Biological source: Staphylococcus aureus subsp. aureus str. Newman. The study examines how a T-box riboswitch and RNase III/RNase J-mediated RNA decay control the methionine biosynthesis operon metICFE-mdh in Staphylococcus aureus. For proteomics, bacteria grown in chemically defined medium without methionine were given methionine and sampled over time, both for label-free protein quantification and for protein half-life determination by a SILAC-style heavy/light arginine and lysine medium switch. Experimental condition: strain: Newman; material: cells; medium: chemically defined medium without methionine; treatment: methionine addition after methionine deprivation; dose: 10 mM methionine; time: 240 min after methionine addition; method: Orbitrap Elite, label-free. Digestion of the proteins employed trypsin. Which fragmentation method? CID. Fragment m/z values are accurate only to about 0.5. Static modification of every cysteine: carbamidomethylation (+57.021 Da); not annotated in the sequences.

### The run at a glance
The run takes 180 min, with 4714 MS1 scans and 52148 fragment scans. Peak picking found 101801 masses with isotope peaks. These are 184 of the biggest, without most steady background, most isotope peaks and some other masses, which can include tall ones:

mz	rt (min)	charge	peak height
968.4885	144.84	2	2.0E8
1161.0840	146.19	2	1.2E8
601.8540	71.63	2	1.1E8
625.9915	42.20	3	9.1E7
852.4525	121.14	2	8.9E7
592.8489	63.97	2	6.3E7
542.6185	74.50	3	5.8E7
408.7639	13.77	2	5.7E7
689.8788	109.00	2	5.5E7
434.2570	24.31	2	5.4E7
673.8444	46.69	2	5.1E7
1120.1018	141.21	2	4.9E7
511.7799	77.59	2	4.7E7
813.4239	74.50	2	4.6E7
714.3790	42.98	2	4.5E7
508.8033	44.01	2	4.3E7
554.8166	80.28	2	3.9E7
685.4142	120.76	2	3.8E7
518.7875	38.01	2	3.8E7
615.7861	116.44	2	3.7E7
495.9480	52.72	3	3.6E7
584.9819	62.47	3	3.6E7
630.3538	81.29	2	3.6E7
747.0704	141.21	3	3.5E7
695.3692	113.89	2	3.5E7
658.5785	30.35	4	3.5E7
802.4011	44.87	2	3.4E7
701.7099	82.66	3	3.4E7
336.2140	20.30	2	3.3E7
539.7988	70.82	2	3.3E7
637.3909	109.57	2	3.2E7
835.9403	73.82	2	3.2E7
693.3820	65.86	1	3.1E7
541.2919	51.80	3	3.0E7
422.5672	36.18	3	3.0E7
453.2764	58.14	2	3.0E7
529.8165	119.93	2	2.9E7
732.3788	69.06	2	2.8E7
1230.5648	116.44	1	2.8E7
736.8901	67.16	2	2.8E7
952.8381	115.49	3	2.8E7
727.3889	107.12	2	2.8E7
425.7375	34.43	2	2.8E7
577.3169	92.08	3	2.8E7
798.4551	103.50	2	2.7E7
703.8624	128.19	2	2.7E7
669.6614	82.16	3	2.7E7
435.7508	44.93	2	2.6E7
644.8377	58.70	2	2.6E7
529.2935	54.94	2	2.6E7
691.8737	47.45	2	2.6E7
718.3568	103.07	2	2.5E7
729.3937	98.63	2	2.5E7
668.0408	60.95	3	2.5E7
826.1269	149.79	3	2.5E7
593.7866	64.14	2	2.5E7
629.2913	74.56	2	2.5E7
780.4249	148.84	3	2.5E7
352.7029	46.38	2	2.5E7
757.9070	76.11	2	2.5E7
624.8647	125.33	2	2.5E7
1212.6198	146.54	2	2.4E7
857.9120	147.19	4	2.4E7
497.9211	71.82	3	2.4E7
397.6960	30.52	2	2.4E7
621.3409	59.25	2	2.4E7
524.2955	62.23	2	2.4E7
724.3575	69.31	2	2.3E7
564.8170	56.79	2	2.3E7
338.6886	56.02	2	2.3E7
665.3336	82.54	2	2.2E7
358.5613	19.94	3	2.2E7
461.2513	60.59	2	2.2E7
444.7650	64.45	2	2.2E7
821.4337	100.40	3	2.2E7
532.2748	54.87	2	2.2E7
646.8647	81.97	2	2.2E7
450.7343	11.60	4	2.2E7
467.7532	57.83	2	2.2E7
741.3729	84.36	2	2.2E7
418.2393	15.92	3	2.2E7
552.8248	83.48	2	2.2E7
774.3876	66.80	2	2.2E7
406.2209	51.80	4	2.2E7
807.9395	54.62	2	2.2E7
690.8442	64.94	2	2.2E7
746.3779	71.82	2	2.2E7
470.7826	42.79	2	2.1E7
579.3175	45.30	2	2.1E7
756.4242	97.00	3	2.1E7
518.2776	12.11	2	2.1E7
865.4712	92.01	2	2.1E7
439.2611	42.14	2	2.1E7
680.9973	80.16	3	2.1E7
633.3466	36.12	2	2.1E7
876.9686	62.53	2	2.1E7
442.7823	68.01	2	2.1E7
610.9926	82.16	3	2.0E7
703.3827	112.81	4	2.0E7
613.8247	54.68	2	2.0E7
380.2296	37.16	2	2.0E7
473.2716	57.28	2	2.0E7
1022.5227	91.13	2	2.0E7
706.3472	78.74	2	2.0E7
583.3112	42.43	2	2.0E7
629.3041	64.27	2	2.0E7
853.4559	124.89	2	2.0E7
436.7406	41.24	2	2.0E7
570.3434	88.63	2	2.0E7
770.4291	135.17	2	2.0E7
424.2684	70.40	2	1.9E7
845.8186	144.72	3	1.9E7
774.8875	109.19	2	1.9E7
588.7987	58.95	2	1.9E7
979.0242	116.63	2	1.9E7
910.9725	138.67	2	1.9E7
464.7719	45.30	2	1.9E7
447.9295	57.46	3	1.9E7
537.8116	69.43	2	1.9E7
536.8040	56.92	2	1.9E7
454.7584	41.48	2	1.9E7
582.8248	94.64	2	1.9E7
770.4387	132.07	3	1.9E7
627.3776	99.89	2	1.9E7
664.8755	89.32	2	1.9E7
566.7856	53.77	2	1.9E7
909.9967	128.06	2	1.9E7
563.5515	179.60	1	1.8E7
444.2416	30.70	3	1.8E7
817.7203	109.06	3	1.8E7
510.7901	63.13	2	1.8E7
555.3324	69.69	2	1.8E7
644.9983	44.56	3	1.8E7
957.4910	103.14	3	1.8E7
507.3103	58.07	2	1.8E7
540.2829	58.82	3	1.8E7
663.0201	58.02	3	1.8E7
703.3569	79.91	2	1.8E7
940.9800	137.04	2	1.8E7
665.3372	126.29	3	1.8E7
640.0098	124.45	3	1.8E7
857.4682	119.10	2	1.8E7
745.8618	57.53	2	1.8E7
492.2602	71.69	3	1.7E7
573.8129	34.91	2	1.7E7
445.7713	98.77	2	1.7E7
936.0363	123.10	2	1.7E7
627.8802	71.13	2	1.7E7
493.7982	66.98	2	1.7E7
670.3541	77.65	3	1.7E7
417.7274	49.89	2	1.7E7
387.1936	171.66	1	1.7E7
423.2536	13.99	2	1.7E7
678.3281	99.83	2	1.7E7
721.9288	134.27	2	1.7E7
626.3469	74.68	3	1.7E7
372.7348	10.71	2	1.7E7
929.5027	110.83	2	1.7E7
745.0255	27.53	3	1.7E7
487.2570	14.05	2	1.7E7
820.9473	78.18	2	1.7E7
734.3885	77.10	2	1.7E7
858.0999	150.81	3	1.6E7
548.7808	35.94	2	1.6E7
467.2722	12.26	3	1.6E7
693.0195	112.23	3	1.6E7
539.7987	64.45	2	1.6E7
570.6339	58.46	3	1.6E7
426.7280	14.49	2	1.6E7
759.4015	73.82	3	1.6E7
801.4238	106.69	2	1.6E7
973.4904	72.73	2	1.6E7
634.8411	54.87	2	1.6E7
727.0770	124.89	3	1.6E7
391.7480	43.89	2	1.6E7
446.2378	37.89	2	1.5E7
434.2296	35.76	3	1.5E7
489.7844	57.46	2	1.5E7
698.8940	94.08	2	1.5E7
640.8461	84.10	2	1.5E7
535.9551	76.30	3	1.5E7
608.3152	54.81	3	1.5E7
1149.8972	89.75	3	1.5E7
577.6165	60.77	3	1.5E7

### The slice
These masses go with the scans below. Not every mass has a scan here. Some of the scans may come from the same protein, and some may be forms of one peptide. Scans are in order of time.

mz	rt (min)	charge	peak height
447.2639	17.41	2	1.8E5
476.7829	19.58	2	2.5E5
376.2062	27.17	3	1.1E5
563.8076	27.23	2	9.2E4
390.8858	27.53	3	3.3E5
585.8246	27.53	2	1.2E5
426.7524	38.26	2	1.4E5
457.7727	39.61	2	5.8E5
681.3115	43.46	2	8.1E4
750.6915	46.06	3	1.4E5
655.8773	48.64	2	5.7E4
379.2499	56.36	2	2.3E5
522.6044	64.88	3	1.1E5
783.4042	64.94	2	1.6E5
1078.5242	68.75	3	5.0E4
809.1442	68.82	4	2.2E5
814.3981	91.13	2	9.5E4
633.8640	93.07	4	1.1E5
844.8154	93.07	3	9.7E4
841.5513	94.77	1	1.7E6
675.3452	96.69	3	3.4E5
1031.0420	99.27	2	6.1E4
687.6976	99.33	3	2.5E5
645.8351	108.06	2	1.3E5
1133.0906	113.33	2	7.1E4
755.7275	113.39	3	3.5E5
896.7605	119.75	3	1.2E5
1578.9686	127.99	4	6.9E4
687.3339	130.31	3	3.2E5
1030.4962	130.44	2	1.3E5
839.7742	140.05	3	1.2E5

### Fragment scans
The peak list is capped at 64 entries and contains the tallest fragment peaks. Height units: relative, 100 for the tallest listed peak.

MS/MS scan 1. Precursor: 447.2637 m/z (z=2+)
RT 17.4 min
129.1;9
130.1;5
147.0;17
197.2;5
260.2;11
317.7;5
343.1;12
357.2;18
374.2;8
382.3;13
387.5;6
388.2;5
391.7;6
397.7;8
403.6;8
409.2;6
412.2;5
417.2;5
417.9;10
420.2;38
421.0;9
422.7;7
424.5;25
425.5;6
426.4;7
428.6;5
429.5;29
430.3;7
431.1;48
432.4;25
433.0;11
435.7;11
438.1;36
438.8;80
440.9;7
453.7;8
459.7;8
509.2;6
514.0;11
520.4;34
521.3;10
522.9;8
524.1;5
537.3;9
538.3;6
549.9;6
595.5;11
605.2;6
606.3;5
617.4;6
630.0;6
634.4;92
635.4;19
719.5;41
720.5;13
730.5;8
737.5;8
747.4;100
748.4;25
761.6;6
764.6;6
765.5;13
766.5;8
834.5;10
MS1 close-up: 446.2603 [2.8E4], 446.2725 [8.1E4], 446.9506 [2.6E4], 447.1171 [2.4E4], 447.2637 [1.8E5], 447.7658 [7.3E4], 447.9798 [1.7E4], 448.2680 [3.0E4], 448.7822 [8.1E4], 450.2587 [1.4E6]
Explained peaks: {"y1": 147.0, "y2": 260.2, "y3": 374.2, "y4": 537.3, "y6": 737.5, "b3": 357.2, "b4": 520.4, "b5": 634.4, "b6": 747.4, "b5-NH3": 617.4, "b6-NH3": 730.5, "a1 or y1-H2O": 129.1, "parent-H2O 2+": 438.1, "b4 isotope": 521.3, "b5 isotope": 635.4, "b6 isotope": 748.4}
ID: RSIYNLK - secure
From: Uncharacterized protein (NWMN_1941, A0A0H3K9I0)

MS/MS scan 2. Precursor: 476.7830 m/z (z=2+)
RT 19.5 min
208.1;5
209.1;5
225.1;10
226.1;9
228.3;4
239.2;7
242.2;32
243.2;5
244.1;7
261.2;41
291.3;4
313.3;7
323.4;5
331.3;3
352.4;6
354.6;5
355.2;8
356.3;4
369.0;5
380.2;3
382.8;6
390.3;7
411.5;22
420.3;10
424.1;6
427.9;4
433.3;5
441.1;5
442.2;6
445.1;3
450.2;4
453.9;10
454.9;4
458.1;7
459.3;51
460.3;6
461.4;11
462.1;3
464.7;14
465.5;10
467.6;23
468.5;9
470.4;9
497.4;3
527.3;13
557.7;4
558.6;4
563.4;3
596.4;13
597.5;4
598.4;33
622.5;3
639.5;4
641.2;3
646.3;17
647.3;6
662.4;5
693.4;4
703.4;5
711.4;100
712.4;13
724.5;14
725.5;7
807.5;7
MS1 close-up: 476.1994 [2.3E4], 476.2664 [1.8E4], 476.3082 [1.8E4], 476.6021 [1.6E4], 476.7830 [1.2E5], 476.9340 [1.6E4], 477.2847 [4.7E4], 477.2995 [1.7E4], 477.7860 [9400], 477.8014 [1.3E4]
Explained peaks: {"y3": 291.3, "y4": 390.3, "y5": 527.3, "y6": 598.4, "y7": 711.4, "y8 2+": 420.3, "b2": 242.2, "b3": 355.2, "b5": 563.4, "b6": 662.4, "y7-H2O": 693.4, "b2-NH3": 225.1, "parent-H2O 2+": 467.6, "y7 isotope": 712.4}
ID: LQLAHVGSK - secure
From: Dihydrolipoyl dehydrogenase (lpdA, A0A0H3K8R2)

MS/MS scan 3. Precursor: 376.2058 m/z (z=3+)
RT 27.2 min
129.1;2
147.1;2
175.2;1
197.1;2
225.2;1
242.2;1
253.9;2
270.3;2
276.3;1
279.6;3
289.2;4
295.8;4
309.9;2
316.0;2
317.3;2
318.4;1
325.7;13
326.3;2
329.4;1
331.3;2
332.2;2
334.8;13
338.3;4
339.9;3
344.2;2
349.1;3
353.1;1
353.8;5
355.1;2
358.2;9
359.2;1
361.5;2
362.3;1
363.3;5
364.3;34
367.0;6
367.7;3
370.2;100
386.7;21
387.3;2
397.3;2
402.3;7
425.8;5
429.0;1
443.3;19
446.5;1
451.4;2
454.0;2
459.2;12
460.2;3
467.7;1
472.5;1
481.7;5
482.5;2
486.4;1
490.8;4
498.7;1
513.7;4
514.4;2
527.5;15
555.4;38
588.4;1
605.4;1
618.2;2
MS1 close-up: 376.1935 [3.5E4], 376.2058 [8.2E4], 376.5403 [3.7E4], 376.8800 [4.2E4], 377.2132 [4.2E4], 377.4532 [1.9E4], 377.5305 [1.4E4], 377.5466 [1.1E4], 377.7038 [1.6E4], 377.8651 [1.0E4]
Explained peaks: {"y1": 147.1, "y6 2+": 358.2, "y7 2+": 386.7, "y8 2+": 443.3, "b3": 355.1, "parent-H2O 3+": 370.2}
ID: QLLGGTCLHK - secure
From: Dihydrolipoyl dehydrogenase (lpdA, A0A0H3K8R2)

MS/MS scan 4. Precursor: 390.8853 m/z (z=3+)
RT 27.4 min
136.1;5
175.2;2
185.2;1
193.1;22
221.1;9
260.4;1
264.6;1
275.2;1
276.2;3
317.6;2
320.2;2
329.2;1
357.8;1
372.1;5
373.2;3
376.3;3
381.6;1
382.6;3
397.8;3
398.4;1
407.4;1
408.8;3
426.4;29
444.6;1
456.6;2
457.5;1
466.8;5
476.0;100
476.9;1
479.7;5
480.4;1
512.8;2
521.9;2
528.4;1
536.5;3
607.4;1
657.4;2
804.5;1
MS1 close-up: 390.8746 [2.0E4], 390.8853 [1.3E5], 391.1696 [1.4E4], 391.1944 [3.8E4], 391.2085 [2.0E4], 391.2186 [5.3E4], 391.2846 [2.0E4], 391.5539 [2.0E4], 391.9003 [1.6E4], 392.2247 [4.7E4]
Explained peaks: {"y6 2+": 397.8, "y7 2+": 426.4, "y8 2+": 476.0, "y9 3+": 372.1, "b2": 221.1, "b7 2+": 382.6, "b9 2+": 512.8, "y8-H2O 2+": 466.8, "a2": 193.1, "imm(Y)": 136.1}
ID: GYVGHHLFIK - secure
From: Uncharacterized protein (NWMN_2335, A0A0H3KAC0)

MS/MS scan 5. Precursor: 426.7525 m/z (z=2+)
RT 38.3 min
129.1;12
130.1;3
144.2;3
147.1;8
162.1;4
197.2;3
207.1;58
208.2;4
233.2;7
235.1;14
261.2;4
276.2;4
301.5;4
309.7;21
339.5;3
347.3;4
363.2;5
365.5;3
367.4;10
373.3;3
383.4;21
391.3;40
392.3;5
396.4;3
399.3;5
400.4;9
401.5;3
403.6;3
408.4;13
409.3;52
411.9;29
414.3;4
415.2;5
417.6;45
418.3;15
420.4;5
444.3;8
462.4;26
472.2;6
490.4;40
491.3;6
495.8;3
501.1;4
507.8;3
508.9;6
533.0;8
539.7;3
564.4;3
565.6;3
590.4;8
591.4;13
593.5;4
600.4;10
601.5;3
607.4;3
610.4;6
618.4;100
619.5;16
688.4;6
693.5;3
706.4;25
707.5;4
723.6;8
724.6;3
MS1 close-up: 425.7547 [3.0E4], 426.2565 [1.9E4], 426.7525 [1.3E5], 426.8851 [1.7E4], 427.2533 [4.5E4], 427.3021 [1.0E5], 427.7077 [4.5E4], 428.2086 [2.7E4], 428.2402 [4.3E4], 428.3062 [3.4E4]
Explained peaks: {"y1": 147.1, "y3": 391.3, "y4": 490.4, "y5": 618.4, "y5 2+": 309.7, "y6 2+": 383.4, "b2": 235.1, "b3": 363.2, "b4": 462.4, "b6": 706.4, "y1-H2O": 129.1, "y2-H2O": 276.2, "y5-H2O": 600.4, "b4-H2O": 444.3, "b6-H2O": 688.4, "a2": 207.1, "parent-H2O 2+": 417.6, "y3 isotope": 392.3, "y4 isotope": 491.3, "y5-H2O isotope": 601.5, "y5 isotope": 619.5, "b6 isotope": 707.5}
ID: SFKVPFK - secure
From: Dihydrolipoyl dehydrogenase (lpdA, A0A0H3K8R2)

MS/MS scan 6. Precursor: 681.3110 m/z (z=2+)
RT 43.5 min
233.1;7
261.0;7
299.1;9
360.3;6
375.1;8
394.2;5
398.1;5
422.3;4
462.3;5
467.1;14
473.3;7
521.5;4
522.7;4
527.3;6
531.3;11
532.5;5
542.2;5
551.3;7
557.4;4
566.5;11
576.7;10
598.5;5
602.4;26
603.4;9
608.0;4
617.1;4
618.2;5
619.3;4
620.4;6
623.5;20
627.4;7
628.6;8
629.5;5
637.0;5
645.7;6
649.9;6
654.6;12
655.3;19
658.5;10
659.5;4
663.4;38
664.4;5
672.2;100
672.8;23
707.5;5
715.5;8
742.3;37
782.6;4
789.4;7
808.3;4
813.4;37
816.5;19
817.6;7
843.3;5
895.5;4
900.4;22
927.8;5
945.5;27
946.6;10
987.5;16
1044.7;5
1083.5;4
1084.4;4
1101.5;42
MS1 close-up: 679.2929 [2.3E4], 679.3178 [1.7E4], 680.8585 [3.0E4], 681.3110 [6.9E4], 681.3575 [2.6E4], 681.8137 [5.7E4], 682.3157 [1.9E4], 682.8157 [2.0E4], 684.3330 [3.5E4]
Explained peaks: {"y3": 467.1, "y5": 655.3, "y6": 742.3, "y7": 813.4, "y8": 900.4, "y9": 987.5, "y10": 1101.5, "y10 2+": 551.3, "y11 2+": 608.0, "b4": 462.3, "b6": 620.4, "b7": 707.5, "b9": 895.5, "y10-H2O": 1083.5, "b5-H2O": 531.3, "b6-H2O": 602.4, "a2": 233.1, "parent-H2O 2+": 672.2, "b5-H2O isotope": 532.5, "b6-H2O isotope": 603.4}
ID: FINSSASGMYER - secure
From: SAP domain protein (NWMN_2053, A0A0H3KI24)

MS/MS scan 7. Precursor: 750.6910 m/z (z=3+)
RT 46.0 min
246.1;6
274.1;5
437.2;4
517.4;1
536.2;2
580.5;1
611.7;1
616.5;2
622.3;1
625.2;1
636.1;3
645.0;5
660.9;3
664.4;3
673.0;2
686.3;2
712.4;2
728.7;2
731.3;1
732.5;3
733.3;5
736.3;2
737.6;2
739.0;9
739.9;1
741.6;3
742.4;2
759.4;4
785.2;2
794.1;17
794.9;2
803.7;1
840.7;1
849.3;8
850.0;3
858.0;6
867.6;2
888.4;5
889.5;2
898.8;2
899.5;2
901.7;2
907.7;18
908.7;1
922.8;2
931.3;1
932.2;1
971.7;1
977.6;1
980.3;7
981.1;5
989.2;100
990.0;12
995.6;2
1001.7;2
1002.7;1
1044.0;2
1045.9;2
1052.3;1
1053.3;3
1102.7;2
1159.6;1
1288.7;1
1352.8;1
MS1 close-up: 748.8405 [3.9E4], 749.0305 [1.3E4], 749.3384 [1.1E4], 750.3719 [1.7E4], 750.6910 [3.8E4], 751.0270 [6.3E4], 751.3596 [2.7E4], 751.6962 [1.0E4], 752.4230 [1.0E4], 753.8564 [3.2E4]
Explained peaks: {"y6": 759.4, "y7": 888.4, "y9": 1102.7, "y13 2+": 794.1, "y14 2+": 858.0, "y15 2+": 907.7, "y16 2+": 989.2, "y17 2+": 1045.9, "b2": 274.1, "b3": 437.2, "b5": 664.4, "b10-H2O 2+": 616.5, "b11-H2O 2+": 673.0, "a2": 246.1, "y7 isotope": 889.5}
ID: CIYVQPHSYTIENQQQNK - secure
From: Uncharacterized protein (NWMN_2335, A0A0H3KAC0)

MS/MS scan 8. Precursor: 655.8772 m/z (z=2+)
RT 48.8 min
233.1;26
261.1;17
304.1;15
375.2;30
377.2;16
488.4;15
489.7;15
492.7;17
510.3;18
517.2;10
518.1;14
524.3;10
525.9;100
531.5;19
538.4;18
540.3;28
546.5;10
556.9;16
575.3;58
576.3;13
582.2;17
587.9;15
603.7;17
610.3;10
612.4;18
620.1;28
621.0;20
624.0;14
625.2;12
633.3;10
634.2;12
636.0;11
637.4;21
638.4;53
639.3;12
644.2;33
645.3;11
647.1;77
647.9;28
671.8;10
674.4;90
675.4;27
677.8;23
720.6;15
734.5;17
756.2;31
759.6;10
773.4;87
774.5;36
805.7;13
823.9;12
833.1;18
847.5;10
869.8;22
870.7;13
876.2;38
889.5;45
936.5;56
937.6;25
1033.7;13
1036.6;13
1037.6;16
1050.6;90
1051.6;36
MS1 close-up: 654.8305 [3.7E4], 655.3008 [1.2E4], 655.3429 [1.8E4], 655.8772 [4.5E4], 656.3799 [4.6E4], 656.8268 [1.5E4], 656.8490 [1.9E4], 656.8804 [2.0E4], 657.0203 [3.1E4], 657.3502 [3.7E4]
Explained peaks: {"y4": 488.4, "y5": 575.3, "y6": 674.4, "y7": 773.4, "y8": 936.5, "y9": 1050.6, "y9 2+": 525.9, "b2": 261.1, "b3": 375.2, "b4": 538.4, "b5": 637.4, "b9": 1036.6, "a2": 233.1, "a4": 510.3, "parent-H2O 2+": 647.1, "y5 isotope": 576.3, "y6 isotope": 675.4, "y7 isotope": 774.5, "y9 isotope": 1051.6}
ID: FINYVVSNVKK - secure
From: SAP domain protein (NWMN_2053, A0A0H3KI24)

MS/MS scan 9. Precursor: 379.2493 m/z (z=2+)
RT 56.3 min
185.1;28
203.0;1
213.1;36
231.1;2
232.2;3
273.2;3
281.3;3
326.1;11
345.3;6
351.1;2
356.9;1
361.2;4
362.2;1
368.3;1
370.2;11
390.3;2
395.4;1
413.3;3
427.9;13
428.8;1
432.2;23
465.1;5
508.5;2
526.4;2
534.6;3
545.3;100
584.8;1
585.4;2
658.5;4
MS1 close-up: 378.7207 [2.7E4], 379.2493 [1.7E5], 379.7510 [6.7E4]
Explained peaks: {"y2": 232.2, "y3": 345.3, "y4": 432.2, "y5": 545.3, "y5 2+": 273.2, "y6": 658.5, "b2": 213.1, "b3": 326.1, "b4": 413.3, "b5": 526.4, "a2": 185.1, "parent-H2O 2+": 370.2}
ID: VLLSIGR - secure
From: Dihydrolipoyl dehydrogenase (lpdA, A0A0H3K8R2)

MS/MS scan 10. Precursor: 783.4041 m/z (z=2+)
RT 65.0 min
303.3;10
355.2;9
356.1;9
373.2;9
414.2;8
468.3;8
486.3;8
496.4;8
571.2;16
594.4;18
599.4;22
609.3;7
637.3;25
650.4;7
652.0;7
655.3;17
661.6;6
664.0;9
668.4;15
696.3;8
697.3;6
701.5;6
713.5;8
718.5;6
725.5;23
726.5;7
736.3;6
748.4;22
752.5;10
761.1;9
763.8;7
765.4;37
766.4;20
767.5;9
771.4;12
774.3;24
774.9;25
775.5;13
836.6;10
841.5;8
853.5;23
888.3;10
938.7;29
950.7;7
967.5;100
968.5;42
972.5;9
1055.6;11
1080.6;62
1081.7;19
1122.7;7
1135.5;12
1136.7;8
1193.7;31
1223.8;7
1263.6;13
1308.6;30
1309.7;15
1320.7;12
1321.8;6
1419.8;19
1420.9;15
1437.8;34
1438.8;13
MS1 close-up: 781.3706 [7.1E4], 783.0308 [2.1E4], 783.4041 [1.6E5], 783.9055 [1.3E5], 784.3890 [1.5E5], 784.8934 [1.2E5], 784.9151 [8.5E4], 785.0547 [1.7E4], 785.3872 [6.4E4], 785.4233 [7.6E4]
Explained peaks: {"y3": 303.3, "y5": 594.4, "y6": 725.5, "y7": 853.5, "y8": 967.5, "y9": 1080.6, "y10": 1193.7, "y11": 1308.6, "y12": 1437.8, "b3": 373.2, "b4": 486.3, "b5": 599.4, "b6": 713.5, "b7": 841.5, "b8": 972.5, "b9": 1135.5, "b10": 1263.6, "b11": 1320.7, "b12": 1419.8, "y4-NH3": 414.2, "b3-H2O": 355.2, "b3-NH3": 356.1, "b4-H2O": 468.3, "b6-NH3": 696.3, "parent-H2O 2+": 774.3, "y6 isotope": 726.5, "y8 isotope": 968.5, "y9 isotope": 1081.7, "b9 isotope": 1136.7, "y11 isotope": 1309.7, "b11 isotope": 1321.8, "b12 isotope": 1420.9, "y12 isotope": 1438.8}
ID: KEDIINQMYQGVK - secure
From: Dihydrolipoyl dehydrogenase (lpdA, A0A0H3K8R2)

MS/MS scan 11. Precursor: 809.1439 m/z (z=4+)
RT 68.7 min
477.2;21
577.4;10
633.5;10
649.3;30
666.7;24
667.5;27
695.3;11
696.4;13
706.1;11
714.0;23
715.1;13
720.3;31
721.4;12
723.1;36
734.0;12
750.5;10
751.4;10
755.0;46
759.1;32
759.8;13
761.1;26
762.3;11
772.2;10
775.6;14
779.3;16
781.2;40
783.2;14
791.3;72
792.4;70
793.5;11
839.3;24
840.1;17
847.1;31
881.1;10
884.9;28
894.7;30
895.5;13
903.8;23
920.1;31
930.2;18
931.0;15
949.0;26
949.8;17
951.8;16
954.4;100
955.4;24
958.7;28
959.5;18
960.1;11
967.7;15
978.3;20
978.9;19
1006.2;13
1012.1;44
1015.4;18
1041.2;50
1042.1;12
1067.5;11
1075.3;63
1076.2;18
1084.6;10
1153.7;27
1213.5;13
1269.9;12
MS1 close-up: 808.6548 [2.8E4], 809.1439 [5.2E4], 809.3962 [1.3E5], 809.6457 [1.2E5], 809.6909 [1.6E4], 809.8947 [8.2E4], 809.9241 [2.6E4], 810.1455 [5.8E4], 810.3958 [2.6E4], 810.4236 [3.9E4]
Explained peaks: {"y4": 477.2, "y6": 649.3, "y7": 720.3, "y8": 791.3, "y9": 954.4, "y10": 1067.5, "y15 2+": 839.3, "y17 2+": 967.7, "y18 2+": 1041.2, "y22 2+": 1269.9, "y22 3+": 847.1, "y27 3+": 1012.1, "b7": 696.4, "b11 2+": 577.4, "b18 2+": 1015.4, "b19 3+": 723.1, "b25 3+": 920.1, "y7 isotope": 721.4, "y9 isotope": 955.4}
ID: LSTSGHILTNEFQQTEDKHIYAAGDCIGK - secure
From: Dihydrolipoyl dehydrogenase (lpdA, A0A0H3K8R2)

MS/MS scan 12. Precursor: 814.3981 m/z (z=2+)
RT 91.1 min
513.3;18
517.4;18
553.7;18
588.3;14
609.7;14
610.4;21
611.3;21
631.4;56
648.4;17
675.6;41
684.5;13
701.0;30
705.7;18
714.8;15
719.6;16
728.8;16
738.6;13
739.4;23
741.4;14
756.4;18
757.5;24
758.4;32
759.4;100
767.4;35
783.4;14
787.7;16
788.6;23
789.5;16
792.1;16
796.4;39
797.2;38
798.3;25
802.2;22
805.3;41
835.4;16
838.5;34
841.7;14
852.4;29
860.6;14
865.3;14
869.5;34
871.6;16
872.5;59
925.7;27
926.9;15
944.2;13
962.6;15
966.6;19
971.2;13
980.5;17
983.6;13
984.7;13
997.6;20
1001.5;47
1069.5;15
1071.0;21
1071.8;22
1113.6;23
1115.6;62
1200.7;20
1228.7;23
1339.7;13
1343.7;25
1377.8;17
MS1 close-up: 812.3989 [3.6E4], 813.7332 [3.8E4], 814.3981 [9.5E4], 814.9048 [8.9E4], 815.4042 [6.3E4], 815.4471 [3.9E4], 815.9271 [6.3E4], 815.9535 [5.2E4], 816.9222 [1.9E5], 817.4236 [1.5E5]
Explained peaks: {"y4": 517.4, "y5": 631.4, "y6": 759.4, "y7": 872.5, "y8": 1001.5, "y9": 1115.6, "y10": 1228.7, "y11": 1343.7, "b5": 513.3, "b7": 756.4, "b8": 869.5, "b9": 997.6, "b12": 1339.7, "y6-H2O": 741.4, "b6-NH3": 610.4, "b7-NH3": 739.4, "b8-NH3": 852.4, "b9-NH3": 980.5, "parent-H2O 2+": 805.3}
ID: GNIDLNEIQNDLNR - probable
From: SAP domain protein (NWMN_2053, A0A0H3KI24)

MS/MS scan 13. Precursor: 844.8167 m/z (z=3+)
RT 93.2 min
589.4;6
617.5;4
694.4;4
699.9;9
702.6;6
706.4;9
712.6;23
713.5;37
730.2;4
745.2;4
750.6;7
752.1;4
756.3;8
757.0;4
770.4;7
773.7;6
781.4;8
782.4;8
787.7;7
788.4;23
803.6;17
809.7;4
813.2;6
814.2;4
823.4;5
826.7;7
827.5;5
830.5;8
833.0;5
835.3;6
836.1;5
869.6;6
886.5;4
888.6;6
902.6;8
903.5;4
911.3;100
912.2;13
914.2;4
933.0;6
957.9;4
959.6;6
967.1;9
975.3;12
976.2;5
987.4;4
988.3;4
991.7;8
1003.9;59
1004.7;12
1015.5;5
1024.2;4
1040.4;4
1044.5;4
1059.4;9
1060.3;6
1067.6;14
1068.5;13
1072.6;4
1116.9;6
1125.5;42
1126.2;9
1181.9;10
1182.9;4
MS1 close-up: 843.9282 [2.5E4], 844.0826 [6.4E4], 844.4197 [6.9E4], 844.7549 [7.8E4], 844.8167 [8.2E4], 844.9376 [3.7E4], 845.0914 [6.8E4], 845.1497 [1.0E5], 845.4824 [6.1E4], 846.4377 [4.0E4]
Explained peaks: {"y6": 713.5, "y7": 770.4, "y12 2+": 699.9, "y16 2+": 911.3, "y17 2+": 975.3, "y18 2+": 1003.9, "y19 2+": 1067.6, "y20 2+": 1125.5, "y21 2+": 1181.9, "y21 3+": 788.4}
ID: GIIDQGQPVLIYHTNLGSKPLLR - secure
From: Uncharacterized protein (NWMN_2335, A0A0H3KAC0)

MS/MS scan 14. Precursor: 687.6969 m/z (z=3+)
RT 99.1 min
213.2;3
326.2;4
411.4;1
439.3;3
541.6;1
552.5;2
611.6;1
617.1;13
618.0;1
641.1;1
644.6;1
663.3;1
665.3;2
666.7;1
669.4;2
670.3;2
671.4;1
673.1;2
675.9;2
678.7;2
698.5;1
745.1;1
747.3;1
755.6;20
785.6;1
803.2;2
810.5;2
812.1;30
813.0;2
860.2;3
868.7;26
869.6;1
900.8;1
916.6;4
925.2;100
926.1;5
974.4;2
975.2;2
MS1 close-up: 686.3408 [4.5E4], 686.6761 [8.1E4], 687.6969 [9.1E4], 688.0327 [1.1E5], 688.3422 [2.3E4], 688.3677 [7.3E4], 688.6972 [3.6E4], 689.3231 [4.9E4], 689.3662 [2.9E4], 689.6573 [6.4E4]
Explained peaks: {"y12 2+": 755.6, "y13 2+": 812.1, "y14 2+": 868.7, "y15 2+": 925.2, "y15 3+": 617.1, "y16 2+": 974.4, "b2": 213.2, "b3": 326.2, "b5": 552.5}
ID: IVLLLNDNNNKFWDNTK - secure
From: Uncharacterized protein (NWMN_1941, A0A0H3K9I0)

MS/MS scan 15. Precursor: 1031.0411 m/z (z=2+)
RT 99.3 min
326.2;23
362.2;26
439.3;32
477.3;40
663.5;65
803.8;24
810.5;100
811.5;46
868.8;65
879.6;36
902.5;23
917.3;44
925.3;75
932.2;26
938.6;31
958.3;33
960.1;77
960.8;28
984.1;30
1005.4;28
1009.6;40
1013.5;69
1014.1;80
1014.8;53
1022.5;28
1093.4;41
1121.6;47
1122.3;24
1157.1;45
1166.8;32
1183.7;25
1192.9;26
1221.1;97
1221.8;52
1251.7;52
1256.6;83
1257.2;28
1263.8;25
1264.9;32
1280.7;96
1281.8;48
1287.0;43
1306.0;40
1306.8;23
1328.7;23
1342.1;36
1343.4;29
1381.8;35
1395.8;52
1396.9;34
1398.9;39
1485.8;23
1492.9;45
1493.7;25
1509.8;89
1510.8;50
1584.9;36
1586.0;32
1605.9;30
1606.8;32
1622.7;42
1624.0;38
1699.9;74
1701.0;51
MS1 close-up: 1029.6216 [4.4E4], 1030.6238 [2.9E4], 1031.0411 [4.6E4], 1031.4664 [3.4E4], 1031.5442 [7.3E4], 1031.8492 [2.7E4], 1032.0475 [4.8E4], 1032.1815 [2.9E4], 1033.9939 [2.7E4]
The same neutral mass as scan 14, in a different charge state and at about the same time. Shared peaks include that scan's b3, y14 2+ and y15 2+.
Explained peaks: {"y3": 362.2, "y4": 477.3, "y5": 663.5, "y6": 810.5, "y7": 938.6, "y9": 1166.8, "y10": 1280.7, "y11": 1395.8, "y12": 1509.8, "y13": 1622.7, "y14 2+": 868.8, "y15 2+": 925.3, "b3": 326.2, "b4": 439.3, "b9": 1009.6, "b11": 1251.7, "b12": 1398.9, "b13": 1584.9, "b14": 1699.9, "b16 2+": 958.3, "y10-NH3": 1263.8, "y6 isotope": 811.5, "y10 isotope": 1281.8, "y11 isotope": 1396.9, "y12 isotope": 1510.8, "b13 isotope": 1586.0, "b14 isotope": 1701.0}
ID: IVLLLNDNNNKFWDNTK - secure
From: Uncharacterized protein (NWMN_1941, A0A0H3K9I0)

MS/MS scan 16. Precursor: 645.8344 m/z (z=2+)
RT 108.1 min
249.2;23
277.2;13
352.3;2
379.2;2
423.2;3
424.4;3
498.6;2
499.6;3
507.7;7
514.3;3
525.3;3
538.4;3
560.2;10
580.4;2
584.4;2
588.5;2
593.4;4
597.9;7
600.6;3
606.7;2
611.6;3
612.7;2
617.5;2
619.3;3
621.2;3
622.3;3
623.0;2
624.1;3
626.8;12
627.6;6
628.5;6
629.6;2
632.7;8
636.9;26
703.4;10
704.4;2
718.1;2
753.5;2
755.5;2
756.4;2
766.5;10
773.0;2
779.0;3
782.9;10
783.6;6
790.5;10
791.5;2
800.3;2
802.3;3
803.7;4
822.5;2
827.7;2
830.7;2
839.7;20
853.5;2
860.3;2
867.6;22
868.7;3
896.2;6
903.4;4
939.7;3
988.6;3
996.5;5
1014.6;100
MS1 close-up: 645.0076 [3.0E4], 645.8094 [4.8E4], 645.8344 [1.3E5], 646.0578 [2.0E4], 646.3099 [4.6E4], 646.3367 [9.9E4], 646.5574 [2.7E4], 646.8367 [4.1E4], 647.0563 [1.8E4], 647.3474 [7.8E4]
Explained peaks: {"y4": 538.4, "y6": 766.5, "y7": 867.6, "y8": 1014.6, "b2": 277.2, "b4": 525.3, "b6": 753.5, "y8-H2O": 996.5, "a2": 249.2, "parent-H2O 2+": 636.9, "y7 isotope": 868.7}
ID: YIFTDIDYLK - secure
From: SAP domain protein (NWMN_2053, A0A0H3KI24)

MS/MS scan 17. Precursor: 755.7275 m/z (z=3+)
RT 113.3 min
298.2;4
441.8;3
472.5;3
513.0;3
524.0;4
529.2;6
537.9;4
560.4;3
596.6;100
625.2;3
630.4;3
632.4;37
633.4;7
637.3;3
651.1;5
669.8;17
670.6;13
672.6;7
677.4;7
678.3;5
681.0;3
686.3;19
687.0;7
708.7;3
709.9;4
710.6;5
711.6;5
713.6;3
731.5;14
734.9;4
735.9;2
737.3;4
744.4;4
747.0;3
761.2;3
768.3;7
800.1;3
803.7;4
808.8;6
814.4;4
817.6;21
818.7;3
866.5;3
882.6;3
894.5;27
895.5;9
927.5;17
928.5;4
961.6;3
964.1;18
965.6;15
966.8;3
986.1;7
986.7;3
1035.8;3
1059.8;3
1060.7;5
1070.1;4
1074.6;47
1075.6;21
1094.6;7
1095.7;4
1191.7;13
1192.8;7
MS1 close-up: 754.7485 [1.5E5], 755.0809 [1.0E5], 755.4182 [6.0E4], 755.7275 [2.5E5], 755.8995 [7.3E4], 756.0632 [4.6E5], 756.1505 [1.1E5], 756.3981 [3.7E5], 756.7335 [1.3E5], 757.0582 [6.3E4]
Explained peaks: {"y5": 632.4, "y6": 731.5, "y7": 894.5, "y8": 965.6, "y9": 1094.6, "y10": 1191.7, "y10 2+": 596.6, "y11 2+": 669.8, "b7": 814.4, "b8": 927.5, "b9": 1074.6, "b9 2+": 537.9, "b12 2+": 686.3, "b14 2+": 817.6, "y5 isotope": 633.4, "y7 isotope": 895.5, "b8 isotope": 928.5, "y8 isotope": 966.8, "b9 isotope": 1075.6, "y9 isotope": 1095.7, "y10 isotope": 1192.8}
ID: LGNYHQTIFPEAYVPFLQK - secure
From: Uncharacterized protein (NWMN_2335, A0A0H3KAC0)

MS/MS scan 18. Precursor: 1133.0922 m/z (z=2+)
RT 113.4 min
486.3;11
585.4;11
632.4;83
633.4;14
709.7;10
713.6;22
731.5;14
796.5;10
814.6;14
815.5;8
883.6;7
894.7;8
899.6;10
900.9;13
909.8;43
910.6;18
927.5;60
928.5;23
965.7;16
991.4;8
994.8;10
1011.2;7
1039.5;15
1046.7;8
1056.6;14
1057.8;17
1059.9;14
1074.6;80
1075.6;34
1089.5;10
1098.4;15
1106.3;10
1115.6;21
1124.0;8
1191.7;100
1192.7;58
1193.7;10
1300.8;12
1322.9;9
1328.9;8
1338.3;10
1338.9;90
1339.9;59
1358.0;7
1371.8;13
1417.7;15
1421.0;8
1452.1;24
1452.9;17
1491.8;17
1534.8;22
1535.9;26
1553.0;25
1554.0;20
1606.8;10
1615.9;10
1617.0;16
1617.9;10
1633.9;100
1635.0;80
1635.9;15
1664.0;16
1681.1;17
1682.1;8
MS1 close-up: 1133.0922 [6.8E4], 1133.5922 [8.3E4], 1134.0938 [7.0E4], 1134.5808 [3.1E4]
Same neutral mass as scan 17, in a different charge state and at about the same time. The peaks in common include scan 17's b7, b8, b9, y5, y6, y7, y8 and y10.
Explained peaks: {"y5": 632.4, "y6": 731.5, "y7": 894.7, "y8": 965.7, "y10": 1191.7, "y11": 1338.9, "y12": 1452.1, "y13": 1553.0, "y14": 1681.1, "y15 2+": 909.8, "y16 2+": 991.4, "b5": 585.4, "b7": 814.6, "b8": 927.5, "b9": 1074.6, "b11": 1300.8, "b12": 1371.8, "b13": 1534.8, "b14": 1633.9, "y13-NH3": 1535.9, "y14-NH3": 1664.0, "b7-H2O": 796.5, "b9-H2O": 1056.6, "b9-NH3": 1057.8, "b14-H2O": 1615.9, "b14-NH3": 1617.0, "a8": 899.6, "b6 or y6-H2O": 713.6, "parent-H2O 2+": 1124.0, "y5 isotope": 633.4, "b7 isotope": 815.5, "b8 isotope": 928.5, "b9 isotope": 1075.6, "y10 isotope": 1192.7, "y11 isotope": 1339.9, "y12 isotope": 1452.9, "y13 isotope": 1554.0, "b14-NH3 isotope": 1617.9, "b14 isotope": 1635.0, "y14 isotope": 1682.1}
ID: LGNYHQTIFPEAYVPFLQK - secure
From: Uncharacterized protein (NWMN_2335, A0A0H3KAC0)

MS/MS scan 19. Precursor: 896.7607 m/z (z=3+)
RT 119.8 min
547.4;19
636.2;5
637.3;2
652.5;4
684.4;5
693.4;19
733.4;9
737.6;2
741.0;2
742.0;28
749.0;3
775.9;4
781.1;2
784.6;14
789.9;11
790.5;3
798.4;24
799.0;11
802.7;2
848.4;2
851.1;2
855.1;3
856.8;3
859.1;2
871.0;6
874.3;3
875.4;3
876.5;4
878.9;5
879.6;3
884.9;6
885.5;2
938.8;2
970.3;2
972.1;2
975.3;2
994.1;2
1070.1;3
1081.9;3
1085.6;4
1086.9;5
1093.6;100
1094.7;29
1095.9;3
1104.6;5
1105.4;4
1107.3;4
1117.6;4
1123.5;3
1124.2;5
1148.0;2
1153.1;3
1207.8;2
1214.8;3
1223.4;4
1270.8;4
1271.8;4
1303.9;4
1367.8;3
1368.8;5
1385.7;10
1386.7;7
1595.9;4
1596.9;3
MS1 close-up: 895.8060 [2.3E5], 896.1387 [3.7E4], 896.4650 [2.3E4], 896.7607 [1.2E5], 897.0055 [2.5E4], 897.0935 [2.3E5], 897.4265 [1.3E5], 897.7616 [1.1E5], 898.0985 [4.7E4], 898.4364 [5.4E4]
Explained peaks: {"y9": 1093.6, "y9 2+": 547.4, "y11": 1303.9, "b10": 1085.6, "b13": 1385.7, "b13 2+": 693.4, "b14 2+": 742.0, "b15": 1595.9, "b15 2+": 798.4, "y9 isotope": 1094.7, "b13 isotope": 1386.7, "b15 isotope": 1596.9}
ID: EGVVAVDHMFEGNPIPVNYNMMPK - probable
From: Dihydrolipoyl dehydrogenase (lpdA, A0A0H3K8R2)

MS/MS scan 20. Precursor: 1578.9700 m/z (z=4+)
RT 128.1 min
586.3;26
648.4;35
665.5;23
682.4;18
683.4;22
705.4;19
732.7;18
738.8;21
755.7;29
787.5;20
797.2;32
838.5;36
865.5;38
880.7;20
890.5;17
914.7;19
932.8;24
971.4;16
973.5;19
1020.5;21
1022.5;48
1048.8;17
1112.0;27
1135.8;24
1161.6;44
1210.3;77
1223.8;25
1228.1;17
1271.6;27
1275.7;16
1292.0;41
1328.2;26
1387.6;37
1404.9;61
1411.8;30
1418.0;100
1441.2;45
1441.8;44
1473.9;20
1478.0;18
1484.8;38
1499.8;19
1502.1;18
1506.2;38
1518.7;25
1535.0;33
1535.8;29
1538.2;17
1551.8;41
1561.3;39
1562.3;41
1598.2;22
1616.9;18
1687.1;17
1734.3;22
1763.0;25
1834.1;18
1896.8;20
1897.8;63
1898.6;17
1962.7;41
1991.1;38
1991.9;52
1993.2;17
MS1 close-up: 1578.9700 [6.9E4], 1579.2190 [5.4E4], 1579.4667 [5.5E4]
Explained peaks: nothing assigned
ID: not identified

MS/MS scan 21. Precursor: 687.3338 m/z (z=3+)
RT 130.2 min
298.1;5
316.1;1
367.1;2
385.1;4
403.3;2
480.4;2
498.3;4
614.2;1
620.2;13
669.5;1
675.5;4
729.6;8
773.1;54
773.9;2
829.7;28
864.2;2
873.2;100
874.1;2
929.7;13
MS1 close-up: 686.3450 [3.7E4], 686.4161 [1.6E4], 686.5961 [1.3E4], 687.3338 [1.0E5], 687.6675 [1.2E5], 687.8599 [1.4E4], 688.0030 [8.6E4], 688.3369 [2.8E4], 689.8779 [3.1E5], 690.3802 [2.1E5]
Explained peaks: {"y10 3+": 367.1, "y13 2+": 729.6, "y14 2+": 773.1, "y15 2+": 829.7, "y16 2+": 873.2, "y17 2+": 929.7, "y17 3+": 620.2, "b3": 316.1, "b3-H2O": 298.1, "b5-H2O": 498.3}
ID: DSISISDDELESMIAHAVK - probable
From: Uncharacterized protein (NWMN_1941, A0A0H3K9I0)

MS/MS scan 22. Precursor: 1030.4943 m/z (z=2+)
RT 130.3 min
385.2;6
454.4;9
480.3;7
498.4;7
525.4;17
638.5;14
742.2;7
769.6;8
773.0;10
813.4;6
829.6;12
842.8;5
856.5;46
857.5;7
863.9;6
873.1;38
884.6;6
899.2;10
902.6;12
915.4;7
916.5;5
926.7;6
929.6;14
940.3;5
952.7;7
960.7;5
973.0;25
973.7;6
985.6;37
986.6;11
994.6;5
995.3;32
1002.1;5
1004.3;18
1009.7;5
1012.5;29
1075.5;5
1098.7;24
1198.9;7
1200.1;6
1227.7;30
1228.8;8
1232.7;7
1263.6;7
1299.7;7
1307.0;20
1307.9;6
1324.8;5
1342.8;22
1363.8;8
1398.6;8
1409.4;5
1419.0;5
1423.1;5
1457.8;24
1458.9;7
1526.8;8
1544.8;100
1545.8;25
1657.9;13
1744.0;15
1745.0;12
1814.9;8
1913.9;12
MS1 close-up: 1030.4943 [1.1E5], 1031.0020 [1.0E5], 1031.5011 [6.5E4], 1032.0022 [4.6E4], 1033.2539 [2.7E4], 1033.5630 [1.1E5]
Same neutral mass as scan 21, in a different charge state and at about the same time. Recurring here: that scan's y14 2+, y15 2+, y16 2+ and y17 2+.
Explained peaks: {"y4": 454.4, "y5": 525.4, "y6": 638.5, "y7": 769.6, "y8": 856.5, "y9": 985.6, "y10": 1098.7, "y11": 1227.7, "y12": 1342.8, "y13": 1457.8, "y14": 1544.8, "y14 2+": 773.0, "y15": 1657.9, "y15 2+": 829.6, "y16 2+": 873.1, "y17 2+": 929.6, "y18 2+": 973.0, "b10": 1075.5, "b16": 1744.0, "b17": 1814.9, "b18": 1913.9, "y12-H2O": 1324.8, "y14-H2O": 1526.8, "b4-H2O": 385.2, "b5-H2O": 498.4, "b17-H2O 2+": 899.2, "a12": 1263.6, "y8 isotope": 857.5, "y9 isotope": 986.6, "y11 isotope": 1228.8, "y13 isotope": 1458.9, "y14 isotope": 1545.8}
ID: DSISISDDELESMIAHAVK - secure
From: Uncharacterized protein (NWMN_1941, A0A0H3K9I0)

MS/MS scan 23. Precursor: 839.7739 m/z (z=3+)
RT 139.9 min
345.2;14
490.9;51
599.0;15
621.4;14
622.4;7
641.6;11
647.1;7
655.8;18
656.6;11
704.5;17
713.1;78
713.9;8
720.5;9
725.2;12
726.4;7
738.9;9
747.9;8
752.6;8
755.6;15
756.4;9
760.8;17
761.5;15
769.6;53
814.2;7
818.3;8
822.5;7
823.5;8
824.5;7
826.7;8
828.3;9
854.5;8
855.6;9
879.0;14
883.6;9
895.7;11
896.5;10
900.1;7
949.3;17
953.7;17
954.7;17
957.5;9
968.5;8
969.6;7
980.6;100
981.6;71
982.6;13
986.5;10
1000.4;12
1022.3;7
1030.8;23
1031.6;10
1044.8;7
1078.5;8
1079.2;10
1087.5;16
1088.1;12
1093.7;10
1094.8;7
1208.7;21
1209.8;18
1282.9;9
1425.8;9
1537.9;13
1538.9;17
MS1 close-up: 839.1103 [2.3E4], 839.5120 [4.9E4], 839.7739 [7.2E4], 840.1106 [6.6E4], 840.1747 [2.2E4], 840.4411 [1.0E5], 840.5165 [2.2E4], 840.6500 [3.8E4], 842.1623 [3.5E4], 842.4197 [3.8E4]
Explained peaks: {"y3": 345.2, "y5": 621.4, "y6": 720.5, "y7": 883.6, "y8": 980.6, "y8 2+": 490.9, "y9": 1093.7, "y10": 1208.7, "y16 2+": 957.5, "b8": 968.5, "b10 2+": 599.0, "b11 2+": 655.8, "b12 2+": 713.1, "b13": 1537.9, "b13 2+": 769.6, "b16 2+": 949.3, "y17 2+ or b17 2+": 1030.8, "y18 2+ or b18 2+": 1087.5, "y5 isotope": 622.4, "y8 isotope": 981.6, "y9 isotope": 1094.8, "y10 isotope": 1209.8}
ID: IDDNFHIINNLDLPYVYIPTK - secure
From: SAP domain protein (NWMN_2053, A0A0H3KI24)

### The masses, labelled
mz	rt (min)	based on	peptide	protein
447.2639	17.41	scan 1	RSIYNLK	Uncharacterized protein (A0A0H3K9I0)
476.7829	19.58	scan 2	LQLAHVGSK	lpdA
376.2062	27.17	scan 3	QLLGGTCLHK	lpdA
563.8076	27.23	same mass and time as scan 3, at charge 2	QLLGGTCLHK	lpdA
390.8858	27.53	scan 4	GYVGHHLFIK	Uncharacterized protein (A0A0H3KAC0)
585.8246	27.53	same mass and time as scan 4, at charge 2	GYVGHHLFIK	Uncharacterized protein (A0A0H3KAC0)
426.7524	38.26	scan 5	SFKVPFK	lpdA
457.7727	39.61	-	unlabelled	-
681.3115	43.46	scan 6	FINSSASGMYER	SAP domain protein (A0A0H3KI24)
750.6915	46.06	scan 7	CIYVQPHSYTIENQQQNK	Uncharacterized protein (A0A0H3KAC0)
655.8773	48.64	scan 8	FINYVVSNVKK	SAP domain protein (A0A0H3KI24)
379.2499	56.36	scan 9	VLLSIGR	lpdA
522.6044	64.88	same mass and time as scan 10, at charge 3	KEDIINQMYQGVK	lpdA
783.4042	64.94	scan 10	KEDIINQMYQGVK	lpdA
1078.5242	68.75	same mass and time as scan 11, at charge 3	LSTSGHILTNEFQQTEDKHIYAAGDCIGK	lpdA
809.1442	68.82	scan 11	LSTSGHILTNEFQQTEDKHIYAAGDCIGK	lpdA
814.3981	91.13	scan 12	GNIDLNEIQNDLNR	SAP domain protein (A0A0H3KI24)
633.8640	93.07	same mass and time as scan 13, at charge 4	GIIDQGQPVLIYHTNLGSKPLLR	Uncharacterized protein (A0A0H3KAC0)
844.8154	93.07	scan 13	GIIDQGQPVLIYHTNLGSKPLLR	Uncharacterized protein (A0A0H3KAC0)
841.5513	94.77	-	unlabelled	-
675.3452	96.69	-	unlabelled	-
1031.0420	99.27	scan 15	IVLLLNDNNNKFWDNTK	Uncharacterized protein (A0A0H3K9I0)
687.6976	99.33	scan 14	IVLLLNDNNNKFWDNTK	Uncharacterized protein (A0A0H3K9I0)
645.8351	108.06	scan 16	YIFTDIDYLK	SAP domain protein (A0A0H3KI24)
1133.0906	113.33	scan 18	LGNYHQTIFPEAYVPFLQK	Uncharacterized protein (A0A0H3KAC0)
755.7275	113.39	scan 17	LGNYHQTIFPEAYVPFLQK	Uncharacterized protein (A0A0H3KAC0)
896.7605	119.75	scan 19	EGVVAVDHMFEGNPIPVNYNMMPK	lpdA
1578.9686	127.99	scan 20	unlabelled	-
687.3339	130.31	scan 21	DSISISDDELESMIAHAVK	Uncharacterized protein (A0A0H3K9I0)
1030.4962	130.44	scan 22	DSISISDDELESMIAHAVK	Uncharacterized protein (A0A0H3K9I0)
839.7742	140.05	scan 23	IDDNFHIINNLDLPYVYIPTK	SAP domain protein (A0A0H3KI24)

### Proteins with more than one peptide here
- Scans 1, 14, 15, 21 and 22: 3 peptides of Uncharacterized protein (NWMN_1941, A0A0H3K9I0). These scans cover residues 21-46 and 59-75 of its 208 residues.
- Scans 2, 3, 5, 9, 10, 11 and 19: 7 peptides of Dihydrolipoyl dehydrogenase (lpdA, A0A0H3K8R2). These scans cover residues 37-46, 88-100, 271-277, 293-354 and 381-387 of its 473 residues.
- Scans 4, 7, 13, 17 and 18: 4 peptides of Uncharacterized protein (NWMN_2335, A0A0H3KAC0). These scans cover residues 58-86, 104-126 and 199-216 of its 218 residues.
- Scans 6, 8, 12, 16 and 23: 5 peptides of SAP domain protein (NWMN_2053, A0A0H3KI24). These scans cover residues 89-109, 226-251, 285-295 and 330-339 of its 378 residues.